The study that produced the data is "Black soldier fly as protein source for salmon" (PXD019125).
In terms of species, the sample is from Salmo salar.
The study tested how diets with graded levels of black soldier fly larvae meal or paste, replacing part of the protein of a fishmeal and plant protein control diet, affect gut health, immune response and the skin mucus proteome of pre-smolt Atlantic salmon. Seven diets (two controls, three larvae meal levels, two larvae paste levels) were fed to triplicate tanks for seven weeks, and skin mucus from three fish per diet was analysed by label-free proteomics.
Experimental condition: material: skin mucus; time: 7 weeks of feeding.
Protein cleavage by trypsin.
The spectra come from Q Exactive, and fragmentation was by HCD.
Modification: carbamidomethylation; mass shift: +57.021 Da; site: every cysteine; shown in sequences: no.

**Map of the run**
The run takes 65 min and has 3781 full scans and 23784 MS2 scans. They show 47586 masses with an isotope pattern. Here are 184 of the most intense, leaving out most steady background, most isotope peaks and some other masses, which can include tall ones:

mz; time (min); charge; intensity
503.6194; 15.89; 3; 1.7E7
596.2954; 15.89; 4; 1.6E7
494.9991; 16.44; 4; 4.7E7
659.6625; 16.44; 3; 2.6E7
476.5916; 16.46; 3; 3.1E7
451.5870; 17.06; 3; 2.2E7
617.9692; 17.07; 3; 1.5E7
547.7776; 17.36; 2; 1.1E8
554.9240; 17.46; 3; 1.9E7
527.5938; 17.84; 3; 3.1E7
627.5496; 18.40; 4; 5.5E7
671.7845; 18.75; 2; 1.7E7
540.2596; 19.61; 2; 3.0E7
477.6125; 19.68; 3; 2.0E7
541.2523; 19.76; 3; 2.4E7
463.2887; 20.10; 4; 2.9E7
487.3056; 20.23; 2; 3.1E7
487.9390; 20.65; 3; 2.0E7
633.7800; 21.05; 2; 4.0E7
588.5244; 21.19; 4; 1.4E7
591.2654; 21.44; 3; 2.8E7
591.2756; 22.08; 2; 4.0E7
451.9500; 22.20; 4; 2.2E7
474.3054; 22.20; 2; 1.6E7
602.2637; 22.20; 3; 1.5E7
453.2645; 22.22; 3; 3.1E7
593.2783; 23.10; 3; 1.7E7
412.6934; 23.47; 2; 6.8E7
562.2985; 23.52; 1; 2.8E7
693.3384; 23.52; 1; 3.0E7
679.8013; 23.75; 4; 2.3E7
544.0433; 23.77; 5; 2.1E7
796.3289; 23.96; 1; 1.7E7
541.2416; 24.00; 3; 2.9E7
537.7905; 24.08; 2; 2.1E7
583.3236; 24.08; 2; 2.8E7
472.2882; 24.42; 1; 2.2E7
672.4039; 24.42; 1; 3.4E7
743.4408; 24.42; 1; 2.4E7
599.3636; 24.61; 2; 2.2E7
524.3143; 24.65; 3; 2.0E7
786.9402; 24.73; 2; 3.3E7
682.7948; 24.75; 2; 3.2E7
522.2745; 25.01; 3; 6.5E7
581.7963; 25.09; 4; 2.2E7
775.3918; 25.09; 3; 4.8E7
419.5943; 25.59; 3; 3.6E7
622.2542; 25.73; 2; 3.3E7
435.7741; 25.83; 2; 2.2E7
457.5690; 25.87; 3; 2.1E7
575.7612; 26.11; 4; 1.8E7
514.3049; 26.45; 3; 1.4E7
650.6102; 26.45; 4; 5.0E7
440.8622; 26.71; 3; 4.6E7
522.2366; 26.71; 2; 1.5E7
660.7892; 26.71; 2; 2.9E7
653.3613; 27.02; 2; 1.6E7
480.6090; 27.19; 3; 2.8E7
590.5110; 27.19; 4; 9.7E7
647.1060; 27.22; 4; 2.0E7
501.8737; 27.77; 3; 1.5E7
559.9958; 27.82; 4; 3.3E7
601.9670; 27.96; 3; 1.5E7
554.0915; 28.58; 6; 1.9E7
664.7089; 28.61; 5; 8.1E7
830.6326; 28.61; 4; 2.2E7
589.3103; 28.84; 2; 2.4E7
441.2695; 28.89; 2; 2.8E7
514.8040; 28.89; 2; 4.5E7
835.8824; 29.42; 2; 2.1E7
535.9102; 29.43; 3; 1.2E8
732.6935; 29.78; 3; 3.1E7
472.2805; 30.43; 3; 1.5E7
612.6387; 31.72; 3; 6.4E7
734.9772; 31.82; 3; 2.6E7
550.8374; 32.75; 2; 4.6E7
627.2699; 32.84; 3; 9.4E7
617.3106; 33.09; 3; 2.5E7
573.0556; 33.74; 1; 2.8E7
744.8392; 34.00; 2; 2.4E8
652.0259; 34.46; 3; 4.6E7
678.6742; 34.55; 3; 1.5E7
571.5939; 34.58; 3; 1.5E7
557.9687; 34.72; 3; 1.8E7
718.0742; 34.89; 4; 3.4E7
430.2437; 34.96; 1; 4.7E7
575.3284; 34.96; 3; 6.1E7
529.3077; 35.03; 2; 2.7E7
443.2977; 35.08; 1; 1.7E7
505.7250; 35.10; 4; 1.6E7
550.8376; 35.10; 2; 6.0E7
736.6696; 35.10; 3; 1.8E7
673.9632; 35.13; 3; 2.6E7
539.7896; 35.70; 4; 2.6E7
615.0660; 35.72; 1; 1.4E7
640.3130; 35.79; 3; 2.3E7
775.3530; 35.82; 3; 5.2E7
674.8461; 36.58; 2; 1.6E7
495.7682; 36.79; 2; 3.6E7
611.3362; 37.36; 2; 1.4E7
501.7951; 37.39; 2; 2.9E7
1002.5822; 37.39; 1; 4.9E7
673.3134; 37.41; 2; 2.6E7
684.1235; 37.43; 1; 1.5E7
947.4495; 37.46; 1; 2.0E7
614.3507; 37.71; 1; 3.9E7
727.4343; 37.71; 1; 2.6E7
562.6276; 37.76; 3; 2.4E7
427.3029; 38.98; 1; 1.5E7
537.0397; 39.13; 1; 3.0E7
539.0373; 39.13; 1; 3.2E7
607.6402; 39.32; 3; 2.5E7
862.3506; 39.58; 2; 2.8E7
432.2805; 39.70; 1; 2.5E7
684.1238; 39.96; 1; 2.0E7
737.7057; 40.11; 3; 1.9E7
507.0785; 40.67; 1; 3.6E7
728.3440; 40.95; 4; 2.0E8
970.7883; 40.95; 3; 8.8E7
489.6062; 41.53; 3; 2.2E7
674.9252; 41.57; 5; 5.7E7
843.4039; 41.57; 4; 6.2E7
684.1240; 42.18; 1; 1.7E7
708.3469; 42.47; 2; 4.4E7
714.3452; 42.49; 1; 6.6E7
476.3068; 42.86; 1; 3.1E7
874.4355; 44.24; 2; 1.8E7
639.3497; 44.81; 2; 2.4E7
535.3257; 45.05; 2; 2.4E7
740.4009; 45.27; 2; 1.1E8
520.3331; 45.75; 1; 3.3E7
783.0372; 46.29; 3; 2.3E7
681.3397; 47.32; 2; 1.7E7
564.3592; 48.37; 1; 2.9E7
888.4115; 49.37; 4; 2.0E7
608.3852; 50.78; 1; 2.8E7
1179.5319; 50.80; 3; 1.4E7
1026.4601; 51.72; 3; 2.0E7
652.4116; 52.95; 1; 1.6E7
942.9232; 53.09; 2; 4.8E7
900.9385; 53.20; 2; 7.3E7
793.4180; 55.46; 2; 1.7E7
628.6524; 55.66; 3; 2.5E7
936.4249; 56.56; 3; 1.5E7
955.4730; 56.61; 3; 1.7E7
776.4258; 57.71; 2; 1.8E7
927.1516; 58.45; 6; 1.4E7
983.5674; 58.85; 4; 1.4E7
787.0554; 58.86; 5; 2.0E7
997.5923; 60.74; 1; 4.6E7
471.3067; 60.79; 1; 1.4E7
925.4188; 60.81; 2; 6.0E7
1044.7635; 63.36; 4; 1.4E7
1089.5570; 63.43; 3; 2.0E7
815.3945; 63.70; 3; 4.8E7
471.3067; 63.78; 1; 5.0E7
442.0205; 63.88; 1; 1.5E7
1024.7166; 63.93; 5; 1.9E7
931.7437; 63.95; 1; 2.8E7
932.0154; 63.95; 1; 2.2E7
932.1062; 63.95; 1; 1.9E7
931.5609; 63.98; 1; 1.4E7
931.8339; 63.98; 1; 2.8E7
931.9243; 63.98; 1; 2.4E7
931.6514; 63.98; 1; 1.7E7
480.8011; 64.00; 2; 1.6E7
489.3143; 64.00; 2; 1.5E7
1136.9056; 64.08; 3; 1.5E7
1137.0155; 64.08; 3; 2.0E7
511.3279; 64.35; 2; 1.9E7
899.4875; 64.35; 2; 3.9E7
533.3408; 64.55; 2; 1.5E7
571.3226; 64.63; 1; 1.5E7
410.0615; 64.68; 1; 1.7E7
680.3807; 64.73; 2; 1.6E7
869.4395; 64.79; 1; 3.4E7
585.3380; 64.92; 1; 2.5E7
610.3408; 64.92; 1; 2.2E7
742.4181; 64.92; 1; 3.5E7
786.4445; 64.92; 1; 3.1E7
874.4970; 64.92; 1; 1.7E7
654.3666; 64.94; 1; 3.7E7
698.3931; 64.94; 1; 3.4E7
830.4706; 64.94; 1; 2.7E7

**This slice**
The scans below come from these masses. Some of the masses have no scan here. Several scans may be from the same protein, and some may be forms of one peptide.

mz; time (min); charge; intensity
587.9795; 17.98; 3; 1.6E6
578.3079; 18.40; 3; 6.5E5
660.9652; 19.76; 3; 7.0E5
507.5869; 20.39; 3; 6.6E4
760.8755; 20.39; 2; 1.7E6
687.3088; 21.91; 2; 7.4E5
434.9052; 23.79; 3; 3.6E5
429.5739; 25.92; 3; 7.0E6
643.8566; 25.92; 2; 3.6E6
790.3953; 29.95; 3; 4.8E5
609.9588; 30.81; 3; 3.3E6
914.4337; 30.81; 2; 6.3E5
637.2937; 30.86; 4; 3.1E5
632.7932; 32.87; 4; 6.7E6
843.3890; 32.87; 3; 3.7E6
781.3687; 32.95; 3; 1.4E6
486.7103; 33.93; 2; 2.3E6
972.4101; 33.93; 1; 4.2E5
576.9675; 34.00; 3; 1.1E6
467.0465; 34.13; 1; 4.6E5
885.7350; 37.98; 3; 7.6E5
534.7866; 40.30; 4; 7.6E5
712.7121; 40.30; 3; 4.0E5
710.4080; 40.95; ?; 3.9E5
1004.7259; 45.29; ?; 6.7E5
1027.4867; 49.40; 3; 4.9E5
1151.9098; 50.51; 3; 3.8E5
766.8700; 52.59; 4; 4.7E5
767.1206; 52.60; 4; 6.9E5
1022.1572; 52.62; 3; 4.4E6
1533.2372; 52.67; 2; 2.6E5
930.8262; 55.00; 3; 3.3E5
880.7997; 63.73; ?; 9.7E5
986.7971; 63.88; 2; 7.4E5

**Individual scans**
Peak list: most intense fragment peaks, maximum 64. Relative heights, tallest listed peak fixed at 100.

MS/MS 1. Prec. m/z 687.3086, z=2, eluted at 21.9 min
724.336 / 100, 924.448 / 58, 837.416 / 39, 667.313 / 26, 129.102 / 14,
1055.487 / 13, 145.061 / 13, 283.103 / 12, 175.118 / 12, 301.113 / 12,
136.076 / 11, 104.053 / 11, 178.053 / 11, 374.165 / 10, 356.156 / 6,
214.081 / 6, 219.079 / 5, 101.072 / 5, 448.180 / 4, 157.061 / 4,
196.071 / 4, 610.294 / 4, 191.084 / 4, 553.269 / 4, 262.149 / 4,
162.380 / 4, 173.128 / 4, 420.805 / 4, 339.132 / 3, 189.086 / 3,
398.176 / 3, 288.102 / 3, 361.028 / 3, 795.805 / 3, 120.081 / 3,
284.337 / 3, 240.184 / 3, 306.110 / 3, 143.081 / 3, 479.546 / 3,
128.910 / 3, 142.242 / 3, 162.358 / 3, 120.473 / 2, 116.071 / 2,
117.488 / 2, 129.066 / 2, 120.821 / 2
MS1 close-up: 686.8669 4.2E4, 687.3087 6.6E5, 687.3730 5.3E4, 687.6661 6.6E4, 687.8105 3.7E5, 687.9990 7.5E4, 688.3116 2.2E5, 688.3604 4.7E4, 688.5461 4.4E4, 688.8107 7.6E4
Fragment annotation: y1 175.118, y2 262.149, y4 553.269, y5 610.294, y6 667.313, y7 724.336, y8 837.416, y9 924.448, y10 1055.487, b2 145.061, b3-H2O 214.081, b4-H2O 301.113, internal-SM-CO 191.084, internal-SM 219.079, internal-SSM-H2O 288.102, internal-SSM 306.110, Imm-Q 101.072, Imm-M 104.053, Imm-Y 136.076
Sequence: GSSSMSLGGGYQSR 0.99

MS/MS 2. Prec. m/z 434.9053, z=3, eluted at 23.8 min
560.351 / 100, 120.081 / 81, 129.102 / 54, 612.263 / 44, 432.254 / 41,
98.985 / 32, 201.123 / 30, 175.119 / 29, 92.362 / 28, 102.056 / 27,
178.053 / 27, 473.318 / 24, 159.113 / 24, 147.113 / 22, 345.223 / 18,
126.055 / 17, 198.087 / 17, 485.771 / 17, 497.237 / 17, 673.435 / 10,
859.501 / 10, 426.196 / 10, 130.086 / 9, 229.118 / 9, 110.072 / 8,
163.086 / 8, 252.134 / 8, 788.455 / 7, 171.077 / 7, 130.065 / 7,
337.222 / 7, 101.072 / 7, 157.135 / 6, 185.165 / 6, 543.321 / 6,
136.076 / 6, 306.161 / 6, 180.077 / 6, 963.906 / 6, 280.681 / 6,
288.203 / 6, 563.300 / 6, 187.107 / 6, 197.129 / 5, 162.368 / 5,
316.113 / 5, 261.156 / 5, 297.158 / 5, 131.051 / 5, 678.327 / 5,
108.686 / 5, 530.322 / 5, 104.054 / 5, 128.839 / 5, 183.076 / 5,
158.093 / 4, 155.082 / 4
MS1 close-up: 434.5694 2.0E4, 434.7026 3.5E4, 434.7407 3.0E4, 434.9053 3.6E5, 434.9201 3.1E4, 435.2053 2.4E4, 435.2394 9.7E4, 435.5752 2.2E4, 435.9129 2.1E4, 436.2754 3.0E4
Fragment annotation: y1 147.113, y4 473.318, y5 560.351, y5 2+ 280.681, y6 673.435, y6 2+ 337.222, y7 788.455, y8 859.501, y1-H2O 129.102, y1-NH3 130.086, y5-NH3 543.321, y9-H2O 2+ 485.771, b2-H2O 198.087, b3-H2O 297.158, b4-H2O 426.196, b5-H2O 497.237, b6-H2O 612.263, a1 101.072, internal-EAD 316.113, Imm-E 102.056
Sequence: QSVEADISGLRK 0.99

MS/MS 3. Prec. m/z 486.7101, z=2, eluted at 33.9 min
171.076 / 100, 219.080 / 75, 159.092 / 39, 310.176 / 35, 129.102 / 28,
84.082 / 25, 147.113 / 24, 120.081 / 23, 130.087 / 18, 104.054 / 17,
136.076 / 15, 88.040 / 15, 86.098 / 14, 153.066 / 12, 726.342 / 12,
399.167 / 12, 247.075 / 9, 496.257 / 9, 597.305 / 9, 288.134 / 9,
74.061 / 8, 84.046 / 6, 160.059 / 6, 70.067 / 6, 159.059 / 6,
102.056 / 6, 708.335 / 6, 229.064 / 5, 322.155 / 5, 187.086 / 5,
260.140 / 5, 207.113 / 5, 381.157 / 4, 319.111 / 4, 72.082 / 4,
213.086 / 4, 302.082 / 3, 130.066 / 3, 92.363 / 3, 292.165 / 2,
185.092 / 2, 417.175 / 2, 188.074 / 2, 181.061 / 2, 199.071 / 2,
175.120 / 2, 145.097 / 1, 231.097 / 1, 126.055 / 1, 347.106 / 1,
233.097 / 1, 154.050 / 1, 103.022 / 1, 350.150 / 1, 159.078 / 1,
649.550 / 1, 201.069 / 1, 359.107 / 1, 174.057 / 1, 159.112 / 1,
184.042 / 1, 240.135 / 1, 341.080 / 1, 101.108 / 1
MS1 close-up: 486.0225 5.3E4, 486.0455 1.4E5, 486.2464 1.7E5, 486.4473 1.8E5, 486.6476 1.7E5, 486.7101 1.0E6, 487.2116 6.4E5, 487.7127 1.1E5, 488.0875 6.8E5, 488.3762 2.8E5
Fragment annotation: y1 147.113, y2 310.176, y3 496.257, y4 597.305, y5 726.342, b2 247.075, y1-H2O 129.102, y1-NH3 130.087, y2-H2O 292.165, y5-H2O 708.335, b2-H2O 229.064, a1 88.040, a2 219.080, internal-ET-H2O 213.086, internal-ET 231.097, internal-TW-CO 260.140, internal-TW 288.134, internal-WY-CO 322.155, internal-WY 350.150, internal-ETW-H2O 399.167, internal-ETW 417.175, Imm-T 74.061, Imm-E-H2O 84.046, Imm-K-NH3 84.082, Imm-K 101.108, Imm-E 102.056, Imm-M 104.054, Imm-Y 136.076, Imm-W 159.092
Sequence: DMETWYK 0.90

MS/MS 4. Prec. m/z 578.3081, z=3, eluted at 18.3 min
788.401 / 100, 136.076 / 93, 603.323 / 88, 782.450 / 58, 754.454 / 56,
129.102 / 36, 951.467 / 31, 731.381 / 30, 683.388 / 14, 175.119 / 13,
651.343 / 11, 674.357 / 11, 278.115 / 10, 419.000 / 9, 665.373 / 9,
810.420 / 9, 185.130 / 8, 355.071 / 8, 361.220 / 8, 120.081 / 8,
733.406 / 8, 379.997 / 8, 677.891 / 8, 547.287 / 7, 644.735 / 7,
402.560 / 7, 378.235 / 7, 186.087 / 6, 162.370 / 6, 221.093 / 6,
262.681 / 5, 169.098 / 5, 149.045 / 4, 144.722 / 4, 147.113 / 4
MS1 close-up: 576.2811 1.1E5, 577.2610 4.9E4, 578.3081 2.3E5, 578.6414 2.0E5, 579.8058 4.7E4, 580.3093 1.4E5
Fragment annotation: y1 175.119, y3 361.220, y6 603.323, y7 674.357, y8 731.381, y9 788.401, y10 951.467, y17 2+ 810.420, b2 185.130, b7 683.388, b8 782.450, b7-H2O 665.373, a8 754.454, internal-AP 169.098, internal-GQ 186.087, internal-YG 221.093, internal-YGG 278.115, Imm-Y 136.076
Sequence: IASRAPSVYGGAGGQSVR 0.99

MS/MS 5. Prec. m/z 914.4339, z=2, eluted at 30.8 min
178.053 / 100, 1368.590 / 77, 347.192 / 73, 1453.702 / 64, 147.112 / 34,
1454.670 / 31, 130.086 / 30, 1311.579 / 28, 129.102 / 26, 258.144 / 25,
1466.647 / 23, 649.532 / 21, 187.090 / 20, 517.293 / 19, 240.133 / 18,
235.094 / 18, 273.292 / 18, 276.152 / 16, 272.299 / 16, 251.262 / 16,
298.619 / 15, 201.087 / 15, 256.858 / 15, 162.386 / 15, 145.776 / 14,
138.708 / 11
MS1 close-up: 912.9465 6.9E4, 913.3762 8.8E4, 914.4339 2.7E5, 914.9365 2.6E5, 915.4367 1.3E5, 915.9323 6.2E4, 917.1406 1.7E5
Fragment annotation: y1 147.112, y2 276.152, y3 347.192, y5 517.293, b10 1311.579, b11 1368.590, y1-H2O 129.102, y1-NH3 130.086, y2-H2O 258.144, a2 235.094, internal-AE 201.087
Sequence: MMEEIRTQYEGIAEK 0.90

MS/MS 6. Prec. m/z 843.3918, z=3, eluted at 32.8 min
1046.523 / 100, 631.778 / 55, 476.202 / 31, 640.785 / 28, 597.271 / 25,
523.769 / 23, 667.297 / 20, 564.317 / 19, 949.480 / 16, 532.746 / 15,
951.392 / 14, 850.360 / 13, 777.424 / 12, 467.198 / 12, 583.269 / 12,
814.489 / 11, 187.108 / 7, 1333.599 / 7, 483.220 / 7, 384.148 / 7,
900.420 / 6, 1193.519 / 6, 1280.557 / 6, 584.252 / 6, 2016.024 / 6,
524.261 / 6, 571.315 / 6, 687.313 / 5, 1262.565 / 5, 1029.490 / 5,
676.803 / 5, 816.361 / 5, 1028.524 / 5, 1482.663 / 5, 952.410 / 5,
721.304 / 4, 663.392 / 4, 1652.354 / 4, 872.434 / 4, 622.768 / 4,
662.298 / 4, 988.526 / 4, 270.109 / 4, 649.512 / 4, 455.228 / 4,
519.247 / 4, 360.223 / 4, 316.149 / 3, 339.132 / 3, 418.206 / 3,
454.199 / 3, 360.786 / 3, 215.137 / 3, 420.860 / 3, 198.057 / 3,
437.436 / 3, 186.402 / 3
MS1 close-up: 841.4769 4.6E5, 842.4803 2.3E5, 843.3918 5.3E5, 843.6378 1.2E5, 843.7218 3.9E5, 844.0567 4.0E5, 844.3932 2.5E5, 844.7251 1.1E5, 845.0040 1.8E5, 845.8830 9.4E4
Fragment annotation: y3 360.223, y5 564.317, y6 663.392, y7 777.424, y9 949.480, y10 1046.523, y10 2+ 523.769, b2 187.108, b3 316.149, b5 584.252, b6 721.304, b7 850.360, b8 951.392, b8 2+ 476.202, b9 2+ 532.746, b10 1193.519, b10 2+ 597.271, b11 1280.557, b11 2+ 640.785, b13 1482.663, y10-H2O 1028.524, y10-NH3 1029.490, b8-H2O 2+ 467.198, b11-H2O 1262.565, b11-H2O 2+ 631.778, b12-H2O 1333.599, b12-H2O 2+ 667.297, internal-PGD 270.109, internal-NVGF 418.206, internal-PGDNV 483.220
Sequence: SVEMHHETLESAMPGDNVGFNVK 0.99

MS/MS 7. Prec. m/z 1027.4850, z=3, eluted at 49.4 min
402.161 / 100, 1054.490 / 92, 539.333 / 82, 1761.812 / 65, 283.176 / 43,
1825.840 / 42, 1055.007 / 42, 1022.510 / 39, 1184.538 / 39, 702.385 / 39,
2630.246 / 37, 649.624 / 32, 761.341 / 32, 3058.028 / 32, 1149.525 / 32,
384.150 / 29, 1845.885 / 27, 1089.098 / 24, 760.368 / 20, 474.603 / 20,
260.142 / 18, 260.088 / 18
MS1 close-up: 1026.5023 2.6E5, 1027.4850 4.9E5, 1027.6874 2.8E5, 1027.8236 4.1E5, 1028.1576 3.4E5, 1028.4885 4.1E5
Fragment annotation: y5 539.333, y6 702.385, y15 1825.840, y18 2+ 1054.490, b3 260.088, b5 402.161, b5-H2O 384.150, internal-PGK 283.176
Sequence: SGDAAIVDMIPGKPM(+15.99)CVESFQEYPPLGR 0.55

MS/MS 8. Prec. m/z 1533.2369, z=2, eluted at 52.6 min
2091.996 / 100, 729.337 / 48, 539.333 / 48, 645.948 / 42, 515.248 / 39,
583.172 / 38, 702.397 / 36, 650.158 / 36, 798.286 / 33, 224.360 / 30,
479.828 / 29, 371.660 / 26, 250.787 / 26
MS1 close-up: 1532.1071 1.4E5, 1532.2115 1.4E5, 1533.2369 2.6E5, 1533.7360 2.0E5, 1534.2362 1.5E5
Fragment annotation: y5 539.333, y6 702.397, y18 2091.996, b6 515.248, b8 729.337
Sequence: SGDAAIVDMIPGKPMCVESFQEYPPLGR at M+1 0.60

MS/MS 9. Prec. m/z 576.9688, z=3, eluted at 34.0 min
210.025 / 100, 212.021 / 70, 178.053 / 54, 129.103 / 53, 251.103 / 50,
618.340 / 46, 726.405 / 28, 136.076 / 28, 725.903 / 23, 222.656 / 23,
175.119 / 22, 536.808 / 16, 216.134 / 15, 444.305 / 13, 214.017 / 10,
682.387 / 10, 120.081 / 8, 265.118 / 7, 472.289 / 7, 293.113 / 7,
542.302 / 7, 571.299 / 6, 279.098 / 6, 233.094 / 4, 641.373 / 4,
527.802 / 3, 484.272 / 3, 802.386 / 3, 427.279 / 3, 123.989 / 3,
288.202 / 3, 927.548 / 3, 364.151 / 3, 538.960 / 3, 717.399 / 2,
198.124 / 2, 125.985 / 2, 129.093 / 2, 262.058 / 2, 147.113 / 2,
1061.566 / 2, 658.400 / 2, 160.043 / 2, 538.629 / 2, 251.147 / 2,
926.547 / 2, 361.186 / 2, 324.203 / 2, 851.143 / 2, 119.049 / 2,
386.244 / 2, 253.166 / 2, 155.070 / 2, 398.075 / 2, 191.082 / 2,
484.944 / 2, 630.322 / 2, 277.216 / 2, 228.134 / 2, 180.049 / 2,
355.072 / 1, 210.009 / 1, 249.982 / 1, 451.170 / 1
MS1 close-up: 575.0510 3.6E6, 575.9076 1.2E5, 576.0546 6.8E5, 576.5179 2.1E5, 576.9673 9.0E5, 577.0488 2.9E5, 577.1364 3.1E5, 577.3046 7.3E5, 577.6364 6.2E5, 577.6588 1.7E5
Fragment annotation: y1 175.119, y3 444.305, y3 2+ 222.656, y5 658.400, y6 2+ 386.244, y8 2+ 472.289, y9 2+ 536.808, y10 2+ 618.340, y11 2+ 682.387, y12 2+ 725.903, y12 3+ 484.272, y13 3+ 538.629, b2 279.098, y3-NH3 427.279, y4-NH3 542.302, y5-NH3 641.373, y8-NH3 926.547, y9-H2O 2+ 527.802, a2 251.103, prec-NH3 3+ 571.299, internal-YEA 364.151, Imm-Y 136.076, y13 3+ M+1 538.960, y12 2+ M+1 726.405
Sequence: DYSKYEATLVDLRR 0.99

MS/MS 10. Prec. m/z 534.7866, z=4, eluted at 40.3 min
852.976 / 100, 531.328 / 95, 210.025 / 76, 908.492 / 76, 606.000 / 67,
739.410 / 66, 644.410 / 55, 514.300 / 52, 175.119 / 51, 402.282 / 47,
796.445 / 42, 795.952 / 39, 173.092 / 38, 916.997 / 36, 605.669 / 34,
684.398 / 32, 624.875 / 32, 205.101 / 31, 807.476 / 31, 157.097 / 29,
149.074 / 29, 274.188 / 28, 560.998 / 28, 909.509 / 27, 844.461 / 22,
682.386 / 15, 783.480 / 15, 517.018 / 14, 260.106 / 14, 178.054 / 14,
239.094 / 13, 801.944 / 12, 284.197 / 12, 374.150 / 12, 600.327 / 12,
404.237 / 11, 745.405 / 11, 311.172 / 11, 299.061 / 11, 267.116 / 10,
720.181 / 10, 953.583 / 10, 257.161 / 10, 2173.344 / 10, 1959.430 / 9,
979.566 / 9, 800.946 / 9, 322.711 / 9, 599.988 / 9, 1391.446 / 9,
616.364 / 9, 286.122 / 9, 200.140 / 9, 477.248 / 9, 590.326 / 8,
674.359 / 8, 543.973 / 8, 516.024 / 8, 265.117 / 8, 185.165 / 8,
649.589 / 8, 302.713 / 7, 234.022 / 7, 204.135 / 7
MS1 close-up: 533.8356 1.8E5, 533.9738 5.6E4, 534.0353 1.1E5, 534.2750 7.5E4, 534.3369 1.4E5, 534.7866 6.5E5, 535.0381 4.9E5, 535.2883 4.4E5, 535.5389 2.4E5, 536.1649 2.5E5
Fragment annotation: y1 175.119, y2 274.188, y3 402.282, y4 531.328, y5 644.410, y5 2+ 322.711, y6 807.476, y6 2+ 404.237, y8 979.566, y10 2+ 624.875, y11 2+ 682.386, y12 2+ 739.410, y13 2+ 795.952, y14 2+ 852.976, y15 2+ 916.997, b2 173.092, y2-NH3 257.161, y4-NH3 514.300, y10-NH3 2+ 616.364, y14-NH3 2+ 844.461, y15-NH3 2+ 908.492, b3-H2O 286.122, internal-MQ 260.106, internal-TY 265.117, internal-MQN 374.150
Sequence: ATMQNLNDRLATYLEKVR 0.99

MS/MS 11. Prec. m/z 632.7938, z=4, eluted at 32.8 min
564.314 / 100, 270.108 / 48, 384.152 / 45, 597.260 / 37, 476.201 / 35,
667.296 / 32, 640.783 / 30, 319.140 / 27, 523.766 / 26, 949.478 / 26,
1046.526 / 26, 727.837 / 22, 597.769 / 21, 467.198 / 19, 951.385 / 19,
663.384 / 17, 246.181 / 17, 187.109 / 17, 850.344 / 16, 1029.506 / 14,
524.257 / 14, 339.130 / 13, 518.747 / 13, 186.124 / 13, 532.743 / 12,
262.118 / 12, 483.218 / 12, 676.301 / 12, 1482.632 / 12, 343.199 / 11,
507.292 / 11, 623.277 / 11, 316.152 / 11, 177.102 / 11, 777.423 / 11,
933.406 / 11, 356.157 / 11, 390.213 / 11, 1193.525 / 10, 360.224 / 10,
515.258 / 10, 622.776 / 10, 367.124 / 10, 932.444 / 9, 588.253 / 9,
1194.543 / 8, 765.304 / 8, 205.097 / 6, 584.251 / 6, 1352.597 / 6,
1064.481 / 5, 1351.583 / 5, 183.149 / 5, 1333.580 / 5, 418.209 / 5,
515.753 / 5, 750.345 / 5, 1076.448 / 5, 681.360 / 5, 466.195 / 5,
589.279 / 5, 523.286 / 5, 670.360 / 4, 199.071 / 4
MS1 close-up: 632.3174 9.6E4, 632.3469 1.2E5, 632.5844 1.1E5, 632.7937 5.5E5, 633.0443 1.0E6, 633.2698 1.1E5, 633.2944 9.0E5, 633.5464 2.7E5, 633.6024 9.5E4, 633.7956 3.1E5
Same neutral mass as scan 6, in a different charge state and at about the same time. Recurring here: that scan's b13, y3, y5, y6, y7, y9, y10 and y10 2+.
Fragment annotation: y2 246.181, y3 360.224, y4 507.292, y5 564.314, y6 663.384, y7 777.423, y9 949.478, y10 1046.526, y10 2+ 523.766, y11 2+ 589.279, b2 187.109, b3 316.152, b5 584.251, b7 850.344, b8 951.385, b8 2+ 476.201, b9 1064.481, b9 2+ 532.743, b10 1193.525, b10 2+ 597.260, b11 2+ 640.783, b12 1351.583, b12 2+ 676.301, b13 1482.632, b17 2+ 933.406, y3-NH3 343.199, y9-NH3 932.444, y10-NH3 1029.506, y10-NH3 2+ 515.258, b8-H2O 2+ 467.198, b10-H2O 2+ 588.253, b12-H2O 1333.580, b12-H2O 2+ 667.296, b20-NH3 2+ 1076.448, internal-GF-CO 177.102, internal-GF 205.097, internal-FN 262.118, internal-PGD 270.108, internal-GFN 319.140, internal-PGDN 384.152, internal-NVGF 418.209, internal-PGDNV 483.218, b12 M+1 1352.597
Sequence: SVEMHHETLESAMPGDNVGFNVK 0.99

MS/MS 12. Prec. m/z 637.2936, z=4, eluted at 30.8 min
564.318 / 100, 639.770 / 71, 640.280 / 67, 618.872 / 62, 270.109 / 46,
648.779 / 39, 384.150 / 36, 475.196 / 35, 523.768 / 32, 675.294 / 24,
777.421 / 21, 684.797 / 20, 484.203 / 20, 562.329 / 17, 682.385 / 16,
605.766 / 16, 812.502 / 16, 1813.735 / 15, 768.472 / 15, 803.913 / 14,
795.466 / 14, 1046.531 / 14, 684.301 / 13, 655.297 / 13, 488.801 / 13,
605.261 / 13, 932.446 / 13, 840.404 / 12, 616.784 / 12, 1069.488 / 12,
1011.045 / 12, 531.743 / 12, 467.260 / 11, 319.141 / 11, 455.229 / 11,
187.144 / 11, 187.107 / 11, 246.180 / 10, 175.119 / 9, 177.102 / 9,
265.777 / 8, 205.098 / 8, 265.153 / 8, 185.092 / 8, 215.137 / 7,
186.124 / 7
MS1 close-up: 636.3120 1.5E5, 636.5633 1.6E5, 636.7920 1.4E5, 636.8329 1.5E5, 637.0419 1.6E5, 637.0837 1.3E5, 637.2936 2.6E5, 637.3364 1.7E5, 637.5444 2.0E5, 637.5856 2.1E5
Fragment annotation: y2 246.180, y5 564.318, y7 777.421, y10 1046.531, y10 2+ 523.768, b2 187.107, b8 2+ 484.203, b10 2+ 605.261, b11 2+ 648.779, b12 2+ 684.301, y9-NH3 932.446, b8-H2O 2+ 475.196, b9-H2O 2+ 531.743, b11-H2O 2+ 639.770, b12-H2O 2+ 675.294, internal-GF-CO 177.102, internal-TL-CO 187.144, internal-GF 205.098, internal-TL 215.137, internal-PGD 270.109, internal-GFN 319.141, internal-PGDN 384.150, b10 2+ M+1 605.766, b12 2+ M+1 684.797
Sequence: SVEM(+15.99)HHETLESAMPGDNVGFNVK at M+2 0.85

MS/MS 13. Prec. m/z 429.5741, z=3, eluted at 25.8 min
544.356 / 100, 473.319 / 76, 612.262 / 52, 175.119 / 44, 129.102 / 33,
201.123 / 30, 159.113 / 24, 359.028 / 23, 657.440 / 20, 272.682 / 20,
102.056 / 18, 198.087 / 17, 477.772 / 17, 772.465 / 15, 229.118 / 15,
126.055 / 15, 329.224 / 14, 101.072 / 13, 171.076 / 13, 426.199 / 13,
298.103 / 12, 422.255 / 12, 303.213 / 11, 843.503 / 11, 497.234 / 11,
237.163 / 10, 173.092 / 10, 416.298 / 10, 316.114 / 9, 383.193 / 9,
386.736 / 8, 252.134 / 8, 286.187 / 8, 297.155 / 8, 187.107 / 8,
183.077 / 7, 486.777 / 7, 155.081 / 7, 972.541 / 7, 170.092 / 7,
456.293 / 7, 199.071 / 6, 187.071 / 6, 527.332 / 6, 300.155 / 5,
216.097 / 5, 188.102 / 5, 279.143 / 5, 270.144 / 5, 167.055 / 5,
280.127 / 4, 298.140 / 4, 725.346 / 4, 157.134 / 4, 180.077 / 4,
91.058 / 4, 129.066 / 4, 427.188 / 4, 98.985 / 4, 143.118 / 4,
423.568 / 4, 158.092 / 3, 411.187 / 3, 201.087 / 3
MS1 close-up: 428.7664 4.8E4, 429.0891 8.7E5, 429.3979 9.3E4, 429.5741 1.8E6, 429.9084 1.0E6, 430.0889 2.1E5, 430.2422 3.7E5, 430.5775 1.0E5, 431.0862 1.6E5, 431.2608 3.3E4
Fragment annotation: y1 175.119, y2 303.213, y3 416.298, y4 473.319, y4 2+ 237.163, y5 544.356, y5 2+ 272.682, y6 657.440, y6 2+ 329.224, y7 772.465, y7 2+ 386.736, y8 843.503, y8 2+ 422.255, y9 972.541, y9 2+ 486.777, b2 216.097, y1-NH3 158.092, y2-NH3 286.187, y4-NH3 456.293, y5-NH3 527.332, y9-H2O 2+ 477.772, b2-H2O 198.087, b2-NH3 199.071, b3-H2O 297.155, b3-NH3 298.140, b4-H2O 426.199, b5-H2O 497.234, b6-H2O 612.262, b7-H2O 725.346, a1 101.072, a2 188.102, prec-H2O 3+ 423.568, internal-AG 129.066, internal-SV-CO 159.113, internal-EA-CO 173.092, internal-EA-H2O 183.077, internal-AD 187.071, internal-SV 187.107, internal-EA 201.087, internal-VE-CO 201.123, internal-VE 229.118, internal-EAD-H2O 298.103, internal-VEA 300.155, internal-EAD 316.114, Imm-E 102.056
Sequence: QSVEADIAGLKR 0.90

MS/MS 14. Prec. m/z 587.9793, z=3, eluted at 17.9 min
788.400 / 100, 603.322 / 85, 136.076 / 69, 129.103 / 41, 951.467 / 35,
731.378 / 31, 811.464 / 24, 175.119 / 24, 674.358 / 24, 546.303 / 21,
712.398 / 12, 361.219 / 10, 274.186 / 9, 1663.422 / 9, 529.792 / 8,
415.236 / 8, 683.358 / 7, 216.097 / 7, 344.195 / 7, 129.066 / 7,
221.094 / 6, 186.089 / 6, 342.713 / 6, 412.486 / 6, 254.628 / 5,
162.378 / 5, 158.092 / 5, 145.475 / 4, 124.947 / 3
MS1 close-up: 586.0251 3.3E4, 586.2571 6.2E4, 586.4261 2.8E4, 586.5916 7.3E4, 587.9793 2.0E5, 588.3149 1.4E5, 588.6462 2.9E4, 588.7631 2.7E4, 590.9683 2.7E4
Fragment annotation: y1 175.119, y2 274.186, y3 361.219, y5 546.303, y6 603.322, y7 674.358, y8 731.378, y9 788.400, y10 951.467, b7 712.398, b8 811.464, y1-NH3 158.092, y3-NH3 344.195, internal-GA 129.066, internal-SQ 216.097, internal-YG 221.094, Imm-Y 136.076
Sequence: IKSQAPSVYGGAGGQSVR 0.98

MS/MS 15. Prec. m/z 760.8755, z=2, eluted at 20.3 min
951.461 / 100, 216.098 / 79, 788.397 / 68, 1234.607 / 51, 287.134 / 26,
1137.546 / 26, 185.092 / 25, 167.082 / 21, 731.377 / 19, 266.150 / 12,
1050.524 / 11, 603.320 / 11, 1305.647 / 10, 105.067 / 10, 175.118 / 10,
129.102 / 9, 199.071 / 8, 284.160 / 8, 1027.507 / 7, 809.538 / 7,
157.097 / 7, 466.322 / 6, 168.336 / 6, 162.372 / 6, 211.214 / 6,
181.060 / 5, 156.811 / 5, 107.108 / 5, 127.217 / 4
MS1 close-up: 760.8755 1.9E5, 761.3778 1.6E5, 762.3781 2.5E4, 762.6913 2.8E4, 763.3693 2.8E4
Relative to scan 14, this peptide measures about 241.18 Da lighter. Shared peaks include scan 14's y1, y6, y8, y9 and y10.
Fragment annotation: y1 175.118, y6 603.320, y8 731.377, y9 788.397, y10 951.461, y11 1050.524, y13 1234.607, y14 1305.647, b2 216.098, b3 287.134, b2-NH3 199.071, internal-PS-CO 157.097, internal-PS-H2O 167.082, internal-PS 185.092, internal-PSV-H2O 266.150, internal-PSV 284.160
Sequence: SQAPSVYGGAGGQSVR 0.99

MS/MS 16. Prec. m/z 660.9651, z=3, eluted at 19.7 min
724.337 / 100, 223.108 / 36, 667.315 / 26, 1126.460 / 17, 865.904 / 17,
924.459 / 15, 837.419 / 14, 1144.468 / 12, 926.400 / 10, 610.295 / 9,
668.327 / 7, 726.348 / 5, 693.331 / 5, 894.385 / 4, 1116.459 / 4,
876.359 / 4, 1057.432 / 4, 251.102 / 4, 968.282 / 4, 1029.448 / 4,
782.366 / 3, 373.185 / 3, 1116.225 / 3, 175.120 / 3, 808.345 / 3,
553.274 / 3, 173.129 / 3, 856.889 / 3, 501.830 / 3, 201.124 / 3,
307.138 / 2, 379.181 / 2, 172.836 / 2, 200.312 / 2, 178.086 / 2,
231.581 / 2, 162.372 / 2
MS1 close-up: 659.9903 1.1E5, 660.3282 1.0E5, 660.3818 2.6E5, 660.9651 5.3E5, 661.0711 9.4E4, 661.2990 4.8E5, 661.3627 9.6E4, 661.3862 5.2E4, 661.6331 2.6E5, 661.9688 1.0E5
Against scan 1, this peptide measures about 607.27 Da heavier. The peaks in common include that scan's y1, y4, y5, y6, y7, y8 and y9.
Fragment annotation: y1 175.120, y4 553.274, y5 610.295, y6 667.315, y7 724.337, y8 837.419, y9 924.459, y18 2+ 865.904, b2 251.102, b10 926.400, b11 1057.432, b12 1144.468, y3-NH3 373.185, y18-H2O 2+ 856.889, b12-H2O 1126.460, a2 223.108, a11 1029.448, internal-SL-CO 173.129, internal-SL 201.124
Sequence: SYGGSRGSSSMSLGGGYQSR 0.90

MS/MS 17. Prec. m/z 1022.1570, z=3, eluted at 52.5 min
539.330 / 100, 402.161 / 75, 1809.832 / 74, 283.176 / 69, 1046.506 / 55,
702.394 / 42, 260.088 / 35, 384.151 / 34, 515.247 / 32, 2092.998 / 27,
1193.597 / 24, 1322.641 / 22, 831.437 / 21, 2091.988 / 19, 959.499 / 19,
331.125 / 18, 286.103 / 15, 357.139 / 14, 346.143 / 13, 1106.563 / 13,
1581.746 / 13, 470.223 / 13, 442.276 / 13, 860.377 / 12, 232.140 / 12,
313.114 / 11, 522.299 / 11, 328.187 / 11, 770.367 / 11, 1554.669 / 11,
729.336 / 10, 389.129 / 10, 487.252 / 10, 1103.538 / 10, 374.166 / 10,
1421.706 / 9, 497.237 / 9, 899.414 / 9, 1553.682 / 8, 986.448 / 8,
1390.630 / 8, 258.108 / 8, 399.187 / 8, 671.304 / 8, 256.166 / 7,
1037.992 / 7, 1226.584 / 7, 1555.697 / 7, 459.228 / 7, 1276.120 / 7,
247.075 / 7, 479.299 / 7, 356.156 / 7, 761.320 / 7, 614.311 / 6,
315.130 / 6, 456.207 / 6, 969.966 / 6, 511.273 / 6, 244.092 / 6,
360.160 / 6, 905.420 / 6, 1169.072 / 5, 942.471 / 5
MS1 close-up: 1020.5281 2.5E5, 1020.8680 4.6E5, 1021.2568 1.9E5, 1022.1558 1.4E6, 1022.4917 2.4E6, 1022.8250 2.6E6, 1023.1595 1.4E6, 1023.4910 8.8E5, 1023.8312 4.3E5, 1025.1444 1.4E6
Fragment annotation: y2 232.140, y4 442.276, y5 539.330, y6 702.394, y7 831.437, y8 959.499, y9 1106.563, y10 1193.597, y11 1322.641, y12 1421.706, y13 1581.746, y15 1809.832, y15 2+ 905.420, y18 2091.988, y18 2+ 1046.506, b3 260.088, b4 331.125, b5 402.161, b6 515.247, b7 614.311, b8 729.336, b9 860.377, y5-NH3 522.299, y8-NH3 942.471, y18-NH3 2+ 1037.992, b4-H2O 313.114, b5-H2O 384.151, b6-H2O 497.237, a5 374.166, a6 487.252, internal-GDA 244.092, internal-DM 247.075, internal-AAI 256.166, internal-QE 258.108, internal-PGK 283.176, internal-GDAA 315.130, internal-IVD 328.187, internal-VDM 346.143, internal-DMI 360.160, internal-PMC 389.129, internal-IVDM 459.228, internal-PGKPM 511.273, internal-PGKPMC 671.304, y18 M+1 2092.998
Sequence: SGDAAIVDMIPGKPMCVESFQEYPPLGR 0.99

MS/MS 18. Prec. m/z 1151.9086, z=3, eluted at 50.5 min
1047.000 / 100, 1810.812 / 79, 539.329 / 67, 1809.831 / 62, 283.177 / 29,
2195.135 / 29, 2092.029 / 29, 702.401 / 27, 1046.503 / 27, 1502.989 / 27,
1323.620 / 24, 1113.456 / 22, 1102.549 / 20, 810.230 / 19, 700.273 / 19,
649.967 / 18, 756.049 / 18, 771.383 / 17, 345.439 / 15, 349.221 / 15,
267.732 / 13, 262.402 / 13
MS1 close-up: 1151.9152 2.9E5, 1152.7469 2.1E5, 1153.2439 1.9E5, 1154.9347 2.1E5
Fragment annotation: y5 539.329, y6 702.401, y15 1809.831, y18 2092.029, y18 2+ 1046.503, y30 3+ 1102.549, y23-NH3 2+ 1323.620, internal-PGK 283.177, y18 2+ M+1 1047.000
Sequence: FLKSGDAAIVDMIPGKPMCVESFQEYPPLGR at M+1 0.55

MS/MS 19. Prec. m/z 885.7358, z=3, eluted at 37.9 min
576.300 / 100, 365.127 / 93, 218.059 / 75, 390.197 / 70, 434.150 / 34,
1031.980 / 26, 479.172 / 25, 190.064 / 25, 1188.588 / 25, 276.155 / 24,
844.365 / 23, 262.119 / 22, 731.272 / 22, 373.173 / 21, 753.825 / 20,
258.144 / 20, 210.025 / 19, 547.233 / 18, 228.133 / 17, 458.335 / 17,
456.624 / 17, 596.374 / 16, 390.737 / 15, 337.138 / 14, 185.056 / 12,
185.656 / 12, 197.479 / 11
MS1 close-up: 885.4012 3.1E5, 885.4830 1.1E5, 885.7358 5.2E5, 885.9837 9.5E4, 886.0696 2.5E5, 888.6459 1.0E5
Fragment annotation: y2 276.155, y3 390.197, y5 576.300, y21 2+ 1031.980, b2 218.059, b3 365.127, b4 479.172, y2-H2O 258.144, y3-NH3 373.173, y17-NH3 2+ 844.365, a2 190.064, a3 337.138, internal-NL 228.133, internal-FN 262.119
Sequence: CGFNLSSALGGDHGNYGSNAVSVNEK at M+1 0.90

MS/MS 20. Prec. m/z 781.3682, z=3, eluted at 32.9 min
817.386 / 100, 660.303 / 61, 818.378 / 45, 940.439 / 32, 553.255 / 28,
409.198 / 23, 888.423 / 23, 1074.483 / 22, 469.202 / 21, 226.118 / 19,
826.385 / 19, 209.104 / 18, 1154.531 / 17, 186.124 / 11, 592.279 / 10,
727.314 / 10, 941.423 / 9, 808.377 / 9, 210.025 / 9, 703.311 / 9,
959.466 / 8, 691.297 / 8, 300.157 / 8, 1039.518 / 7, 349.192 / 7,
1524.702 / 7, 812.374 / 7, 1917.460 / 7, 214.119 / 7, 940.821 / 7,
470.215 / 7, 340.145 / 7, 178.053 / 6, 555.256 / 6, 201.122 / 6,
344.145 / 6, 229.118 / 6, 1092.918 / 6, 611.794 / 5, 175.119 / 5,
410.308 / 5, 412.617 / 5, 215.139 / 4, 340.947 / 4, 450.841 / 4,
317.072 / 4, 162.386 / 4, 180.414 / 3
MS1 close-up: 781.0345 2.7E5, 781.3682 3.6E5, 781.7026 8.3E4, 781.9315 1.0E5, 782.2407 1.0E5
Fragment annotation: y3 349.192, y5 592.279, y7 817.386, y7 2+ 409.198, y8 888.423, y9 959.466, y10 1074.483, b2 209.104, b3 340.145, b5 553.255, b7 727.314, b8 826.385, b9 940.439, b10 1039.518, b11 1154.531, b15 1524.702, y2-NH3 201.122, y6-NH3 703.311, b8-H2O 808.377, internal-NV-CO 186.124, internal-NV 214.119, internal-PQ 226.118, internal-DL 229.118, internal-LDA 300.157, internal-DLD 344.145, internal-PQQD 469.202
Sequence: AHMNVSSVNVDLDAAPQQDMAK at M+1 0.99

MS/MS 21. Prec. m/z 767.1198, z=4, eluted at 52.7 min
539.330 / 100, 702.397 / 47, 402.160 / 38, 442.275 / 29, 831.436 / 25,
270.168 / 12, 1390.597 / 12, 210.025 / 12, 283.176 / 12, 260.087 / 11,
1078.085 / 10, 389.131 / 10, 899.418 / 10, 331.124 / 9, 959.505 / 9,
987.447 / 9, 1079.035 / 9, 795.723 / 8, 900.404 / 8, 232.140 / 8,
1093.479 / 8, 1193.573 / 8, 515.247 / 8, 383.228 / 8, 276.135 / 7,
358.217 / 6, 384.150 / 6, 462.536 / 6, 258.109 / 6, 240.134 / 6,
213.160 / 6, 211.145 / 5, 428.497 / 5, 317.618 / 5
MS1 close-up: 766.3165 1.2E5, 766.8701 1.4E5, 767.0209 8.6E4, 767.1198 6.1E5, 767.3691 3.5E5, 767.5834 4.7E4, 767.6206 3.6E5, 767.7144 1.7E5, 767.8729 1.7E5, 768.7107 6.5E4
Fragment annotation: y2 232.140, y4 442.275, y5 539.330, y5 2+ 270.168, y6 702.397, y7 831.436, y8 959.505, b3 260.087, b4 331.124, b5 402.160, b6 515.247, b5-H2O 384.150, internal-IP 211.145, internal-IV 213.160, internal-QE 258.109, internal-FQ 276.135, internal-PGK 283.176, internal-PMC 389.131
Sequence: SGDAAIVDMIPGKPMCVESFQEYPPLGR at M+1 0.90

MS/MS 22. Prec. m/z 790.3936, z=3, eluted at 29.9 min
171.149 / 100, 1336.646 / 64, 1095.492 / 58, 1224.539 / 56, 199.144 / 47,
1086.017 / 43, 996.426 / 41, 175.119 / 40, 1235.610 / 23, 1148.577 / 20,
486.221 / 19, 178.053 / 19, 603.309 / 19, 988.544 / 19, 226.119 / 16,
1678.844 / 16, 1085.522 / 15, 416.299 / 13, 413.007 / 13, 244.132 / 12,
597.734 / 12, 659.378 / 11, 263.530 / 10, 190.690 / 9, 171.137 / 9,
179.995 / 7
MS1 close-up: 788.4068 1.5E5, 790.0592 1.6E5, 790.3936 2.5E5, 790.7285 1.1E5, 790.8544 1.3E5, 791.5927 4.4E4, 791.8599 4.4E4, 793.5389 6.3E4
Fragment annotation: y1 175.119, y3 416.299, y5 659.378, y8 988.544, y9 1148.577, y10 1235.610, y11 1336.646, y14 1678.844, y19 2+ 1085.522, b2 199.144, a2 171.149, internal-EINE 486.221, y19 2+ M+1 1086.017
Sequence: VVSSSTETLQTSCSEINELKR at M+1 0.90

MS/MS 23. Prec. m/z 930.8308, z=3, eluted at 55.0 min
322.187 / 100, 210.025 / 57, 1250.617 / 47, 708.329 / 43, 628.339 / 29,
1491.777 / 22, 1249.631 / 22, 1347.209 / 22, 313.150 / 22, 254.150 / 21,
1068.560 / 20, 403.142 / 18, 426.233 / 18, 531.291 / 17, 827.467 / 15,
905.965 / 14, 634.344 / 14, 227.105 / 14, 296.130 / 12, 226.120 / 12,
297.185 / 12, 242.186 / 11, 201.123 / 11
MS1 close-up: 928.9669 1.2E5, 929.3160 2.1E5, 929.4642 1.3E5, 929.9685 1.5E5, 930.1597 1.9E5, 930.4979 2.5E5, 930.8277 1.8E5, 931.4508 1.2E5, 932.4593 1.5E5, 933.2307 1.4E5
Fragment annotation: y2 322.187, y6 708.329, y11 1249.631, b2 201.123, b3-H2O 254.150, b5-H2O 426.233, internal-CNAG 403.142
Sequence: ISAATLCNAGILLQIDNAKLAAEDFR at M+2 0.60

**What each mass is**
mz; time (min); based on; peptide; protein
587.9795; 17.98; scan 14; IKSQAPSVYGGAGGQSVR; Keratin, type I cytoskeletal 13 (A0A1S3PWC1) (or a close relative)
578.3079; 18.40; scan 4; IASRAPSVYGGAGGQSVR; a variant or close relative of Keratin, type I cytoskeletal 13 (A0A1S3PWC1)
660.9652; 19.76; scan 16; SYGGSRGSSSMSLGGGYQSR; Keratin, type I cytoskeletal 13 (A0A1S3PWC1) (or a close relative)
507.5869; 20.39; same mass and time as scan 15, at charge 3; SQAPSVYGGAGGQSVR; Keratin, type I cytoskeletal 13 (A0A1S3PWC1) (or a close relative)
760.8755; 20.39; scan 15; SQAPSVYGGAGGQSVR; Keratin, type I cytoskeletal 13 (A0A1S3PWC1) (or a close relative)
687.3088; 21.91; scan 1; GSSSMSLGGGYQSR; Keratin, type I cytoskeletal 13 (A0A1S3PWC1) (or a close relative)
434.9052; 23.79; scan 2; QSVEADISGLRK; a variant or close relative of Keratin, type I cytoskeletal 13 (A0A1S3PWC1)
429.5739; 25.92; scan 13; QSVEADIAGLKR; Keratin, type I cytoskeletal 13 (A0A1S3L7Q7) (or a close relative)
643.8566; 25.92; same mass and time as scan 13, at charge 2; QSVEADIAGLKR; Keratin, type I cytoskeletal 13 (A0A1S3L7Q7) (or a close relative)
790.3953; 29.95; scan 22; VVSSSTETLQTSCSEINELKR at M+1; Keratin, type I cytoskeletal 13 (A0A1S3PWC1) (or a close relative)
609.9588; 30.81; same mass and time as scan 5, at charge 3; MMEEIRTQYEGIAEK; Keratin, type I cytoskeletal 13 (A0A1S3PWC1) (or a close relative)
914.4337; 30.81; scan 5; MMEEIRTQYEGIAEK; Keratin, type I cytoskeletal 13 (A0A1S3PWC1) (or a close relative)
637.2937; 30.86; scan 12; SVEM(+15.99)HHETLESAMPGDNVGFNVK at M+2; EF1A2
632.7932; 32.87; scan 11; SVEMHHETLESAMPGDNVGFNVK; EF1A2
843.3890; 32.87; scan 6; SVEMHHETLESAMPGDNVGFNVK; EF1A2
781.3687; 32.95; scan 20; AHMNVSSVNVDLDAAPQQDMAK at M+1; Keratin, type I cytoskeletal 13 (A0A1S3PWC1) (or a close relative)
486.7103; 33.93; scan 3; DMETWYK; Keratin, type I cytoskeletal 13 (A0A1S3PWC1) (or a close relative)
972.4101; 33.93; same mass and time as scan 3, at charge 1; DMETWYK; Keratin, type I cytoskeletal 13 (A0A1S3PWC1) (or a close relative)
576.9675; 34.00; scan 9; DYSKYEATLVDLRR; Keratin, type I cytoskeletal 13 (A0A1S3PWC1) (or a close relative)
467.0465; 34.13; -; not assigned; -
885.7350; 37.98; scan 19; CGFNLSSALGGDHGNYGSNAVSVNEK at M+1; Keratin, type I cytoskeletal 13 (A0A1S3PWC1) (or a close relative)
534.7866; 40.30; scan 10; ATMQNLNDRLATYLEKVR; Keratin, type I cytoskeletal 13 (A0A1S3PWC1) (or a close relative)
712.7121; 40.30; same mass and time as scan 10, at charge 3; ATMQNLNDRLATYLEKVR; Keratin, type I cytoskeletal 13 (A0A1S3PWC1) (or a close relative)
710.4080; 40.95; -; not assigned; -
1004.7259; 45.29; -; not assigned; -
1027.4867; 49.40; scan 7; SGDAAIVDMIPGKPM(+15.99)CVESFQEYPPLGR (uncertain); EF1A2, if the peptide is right
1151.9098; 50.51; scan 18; FLKSGDAAIVDMIPGKPMCVESFQEYPPLGR at M+1 (uncertain); EF1A2, if the peptide is right
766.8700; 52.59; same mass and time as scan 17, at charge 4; SGDAAIVDMIPGKPMCVESFQEYPPLGR; EF1A2
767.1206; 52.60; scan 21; SGDAAIVDMIPGKPMCVESFQEYPPLGR at M+1; EF1A2
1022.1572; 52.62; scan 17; SGDAAIVDMIPGKPMCVESFQEYPPLGR; EF1A2
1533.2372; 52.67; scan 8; SGDAAIVDMIPGKPMCVESFQEYPPLGR at M+1 (uncertain); EF1A2, if the peptide is right
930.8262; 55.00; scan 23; ISAATLCNAGILLQIDNAKLAAEDFR at M+2 (uncertain); Keratin, type I cytoskeletal 13 (A0A1S3PWC1) (or a close relative), if the peptide is right
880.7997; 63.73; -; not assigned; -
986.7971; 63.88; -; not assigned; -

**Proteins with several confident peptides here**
- Scans 1, 2, 3, 4, 5, 9, 10, 14, 15, 16, 19, 20 and 22: 13 peptides of Keratin, type I cytoskeletal 13 (LOC106587847, A0A1S3PWC1) or of its close relatives. Scan 23 may belong here too.
- Scans 6, 11, 12, 17 and 21: 2 peptides of Elongation factor 1-alpha (EF1A2, C0HAL2). These scans cover residues 291-313 and 396-423 of its 461 residues. Scans 7, 8 and 18 may belong here too.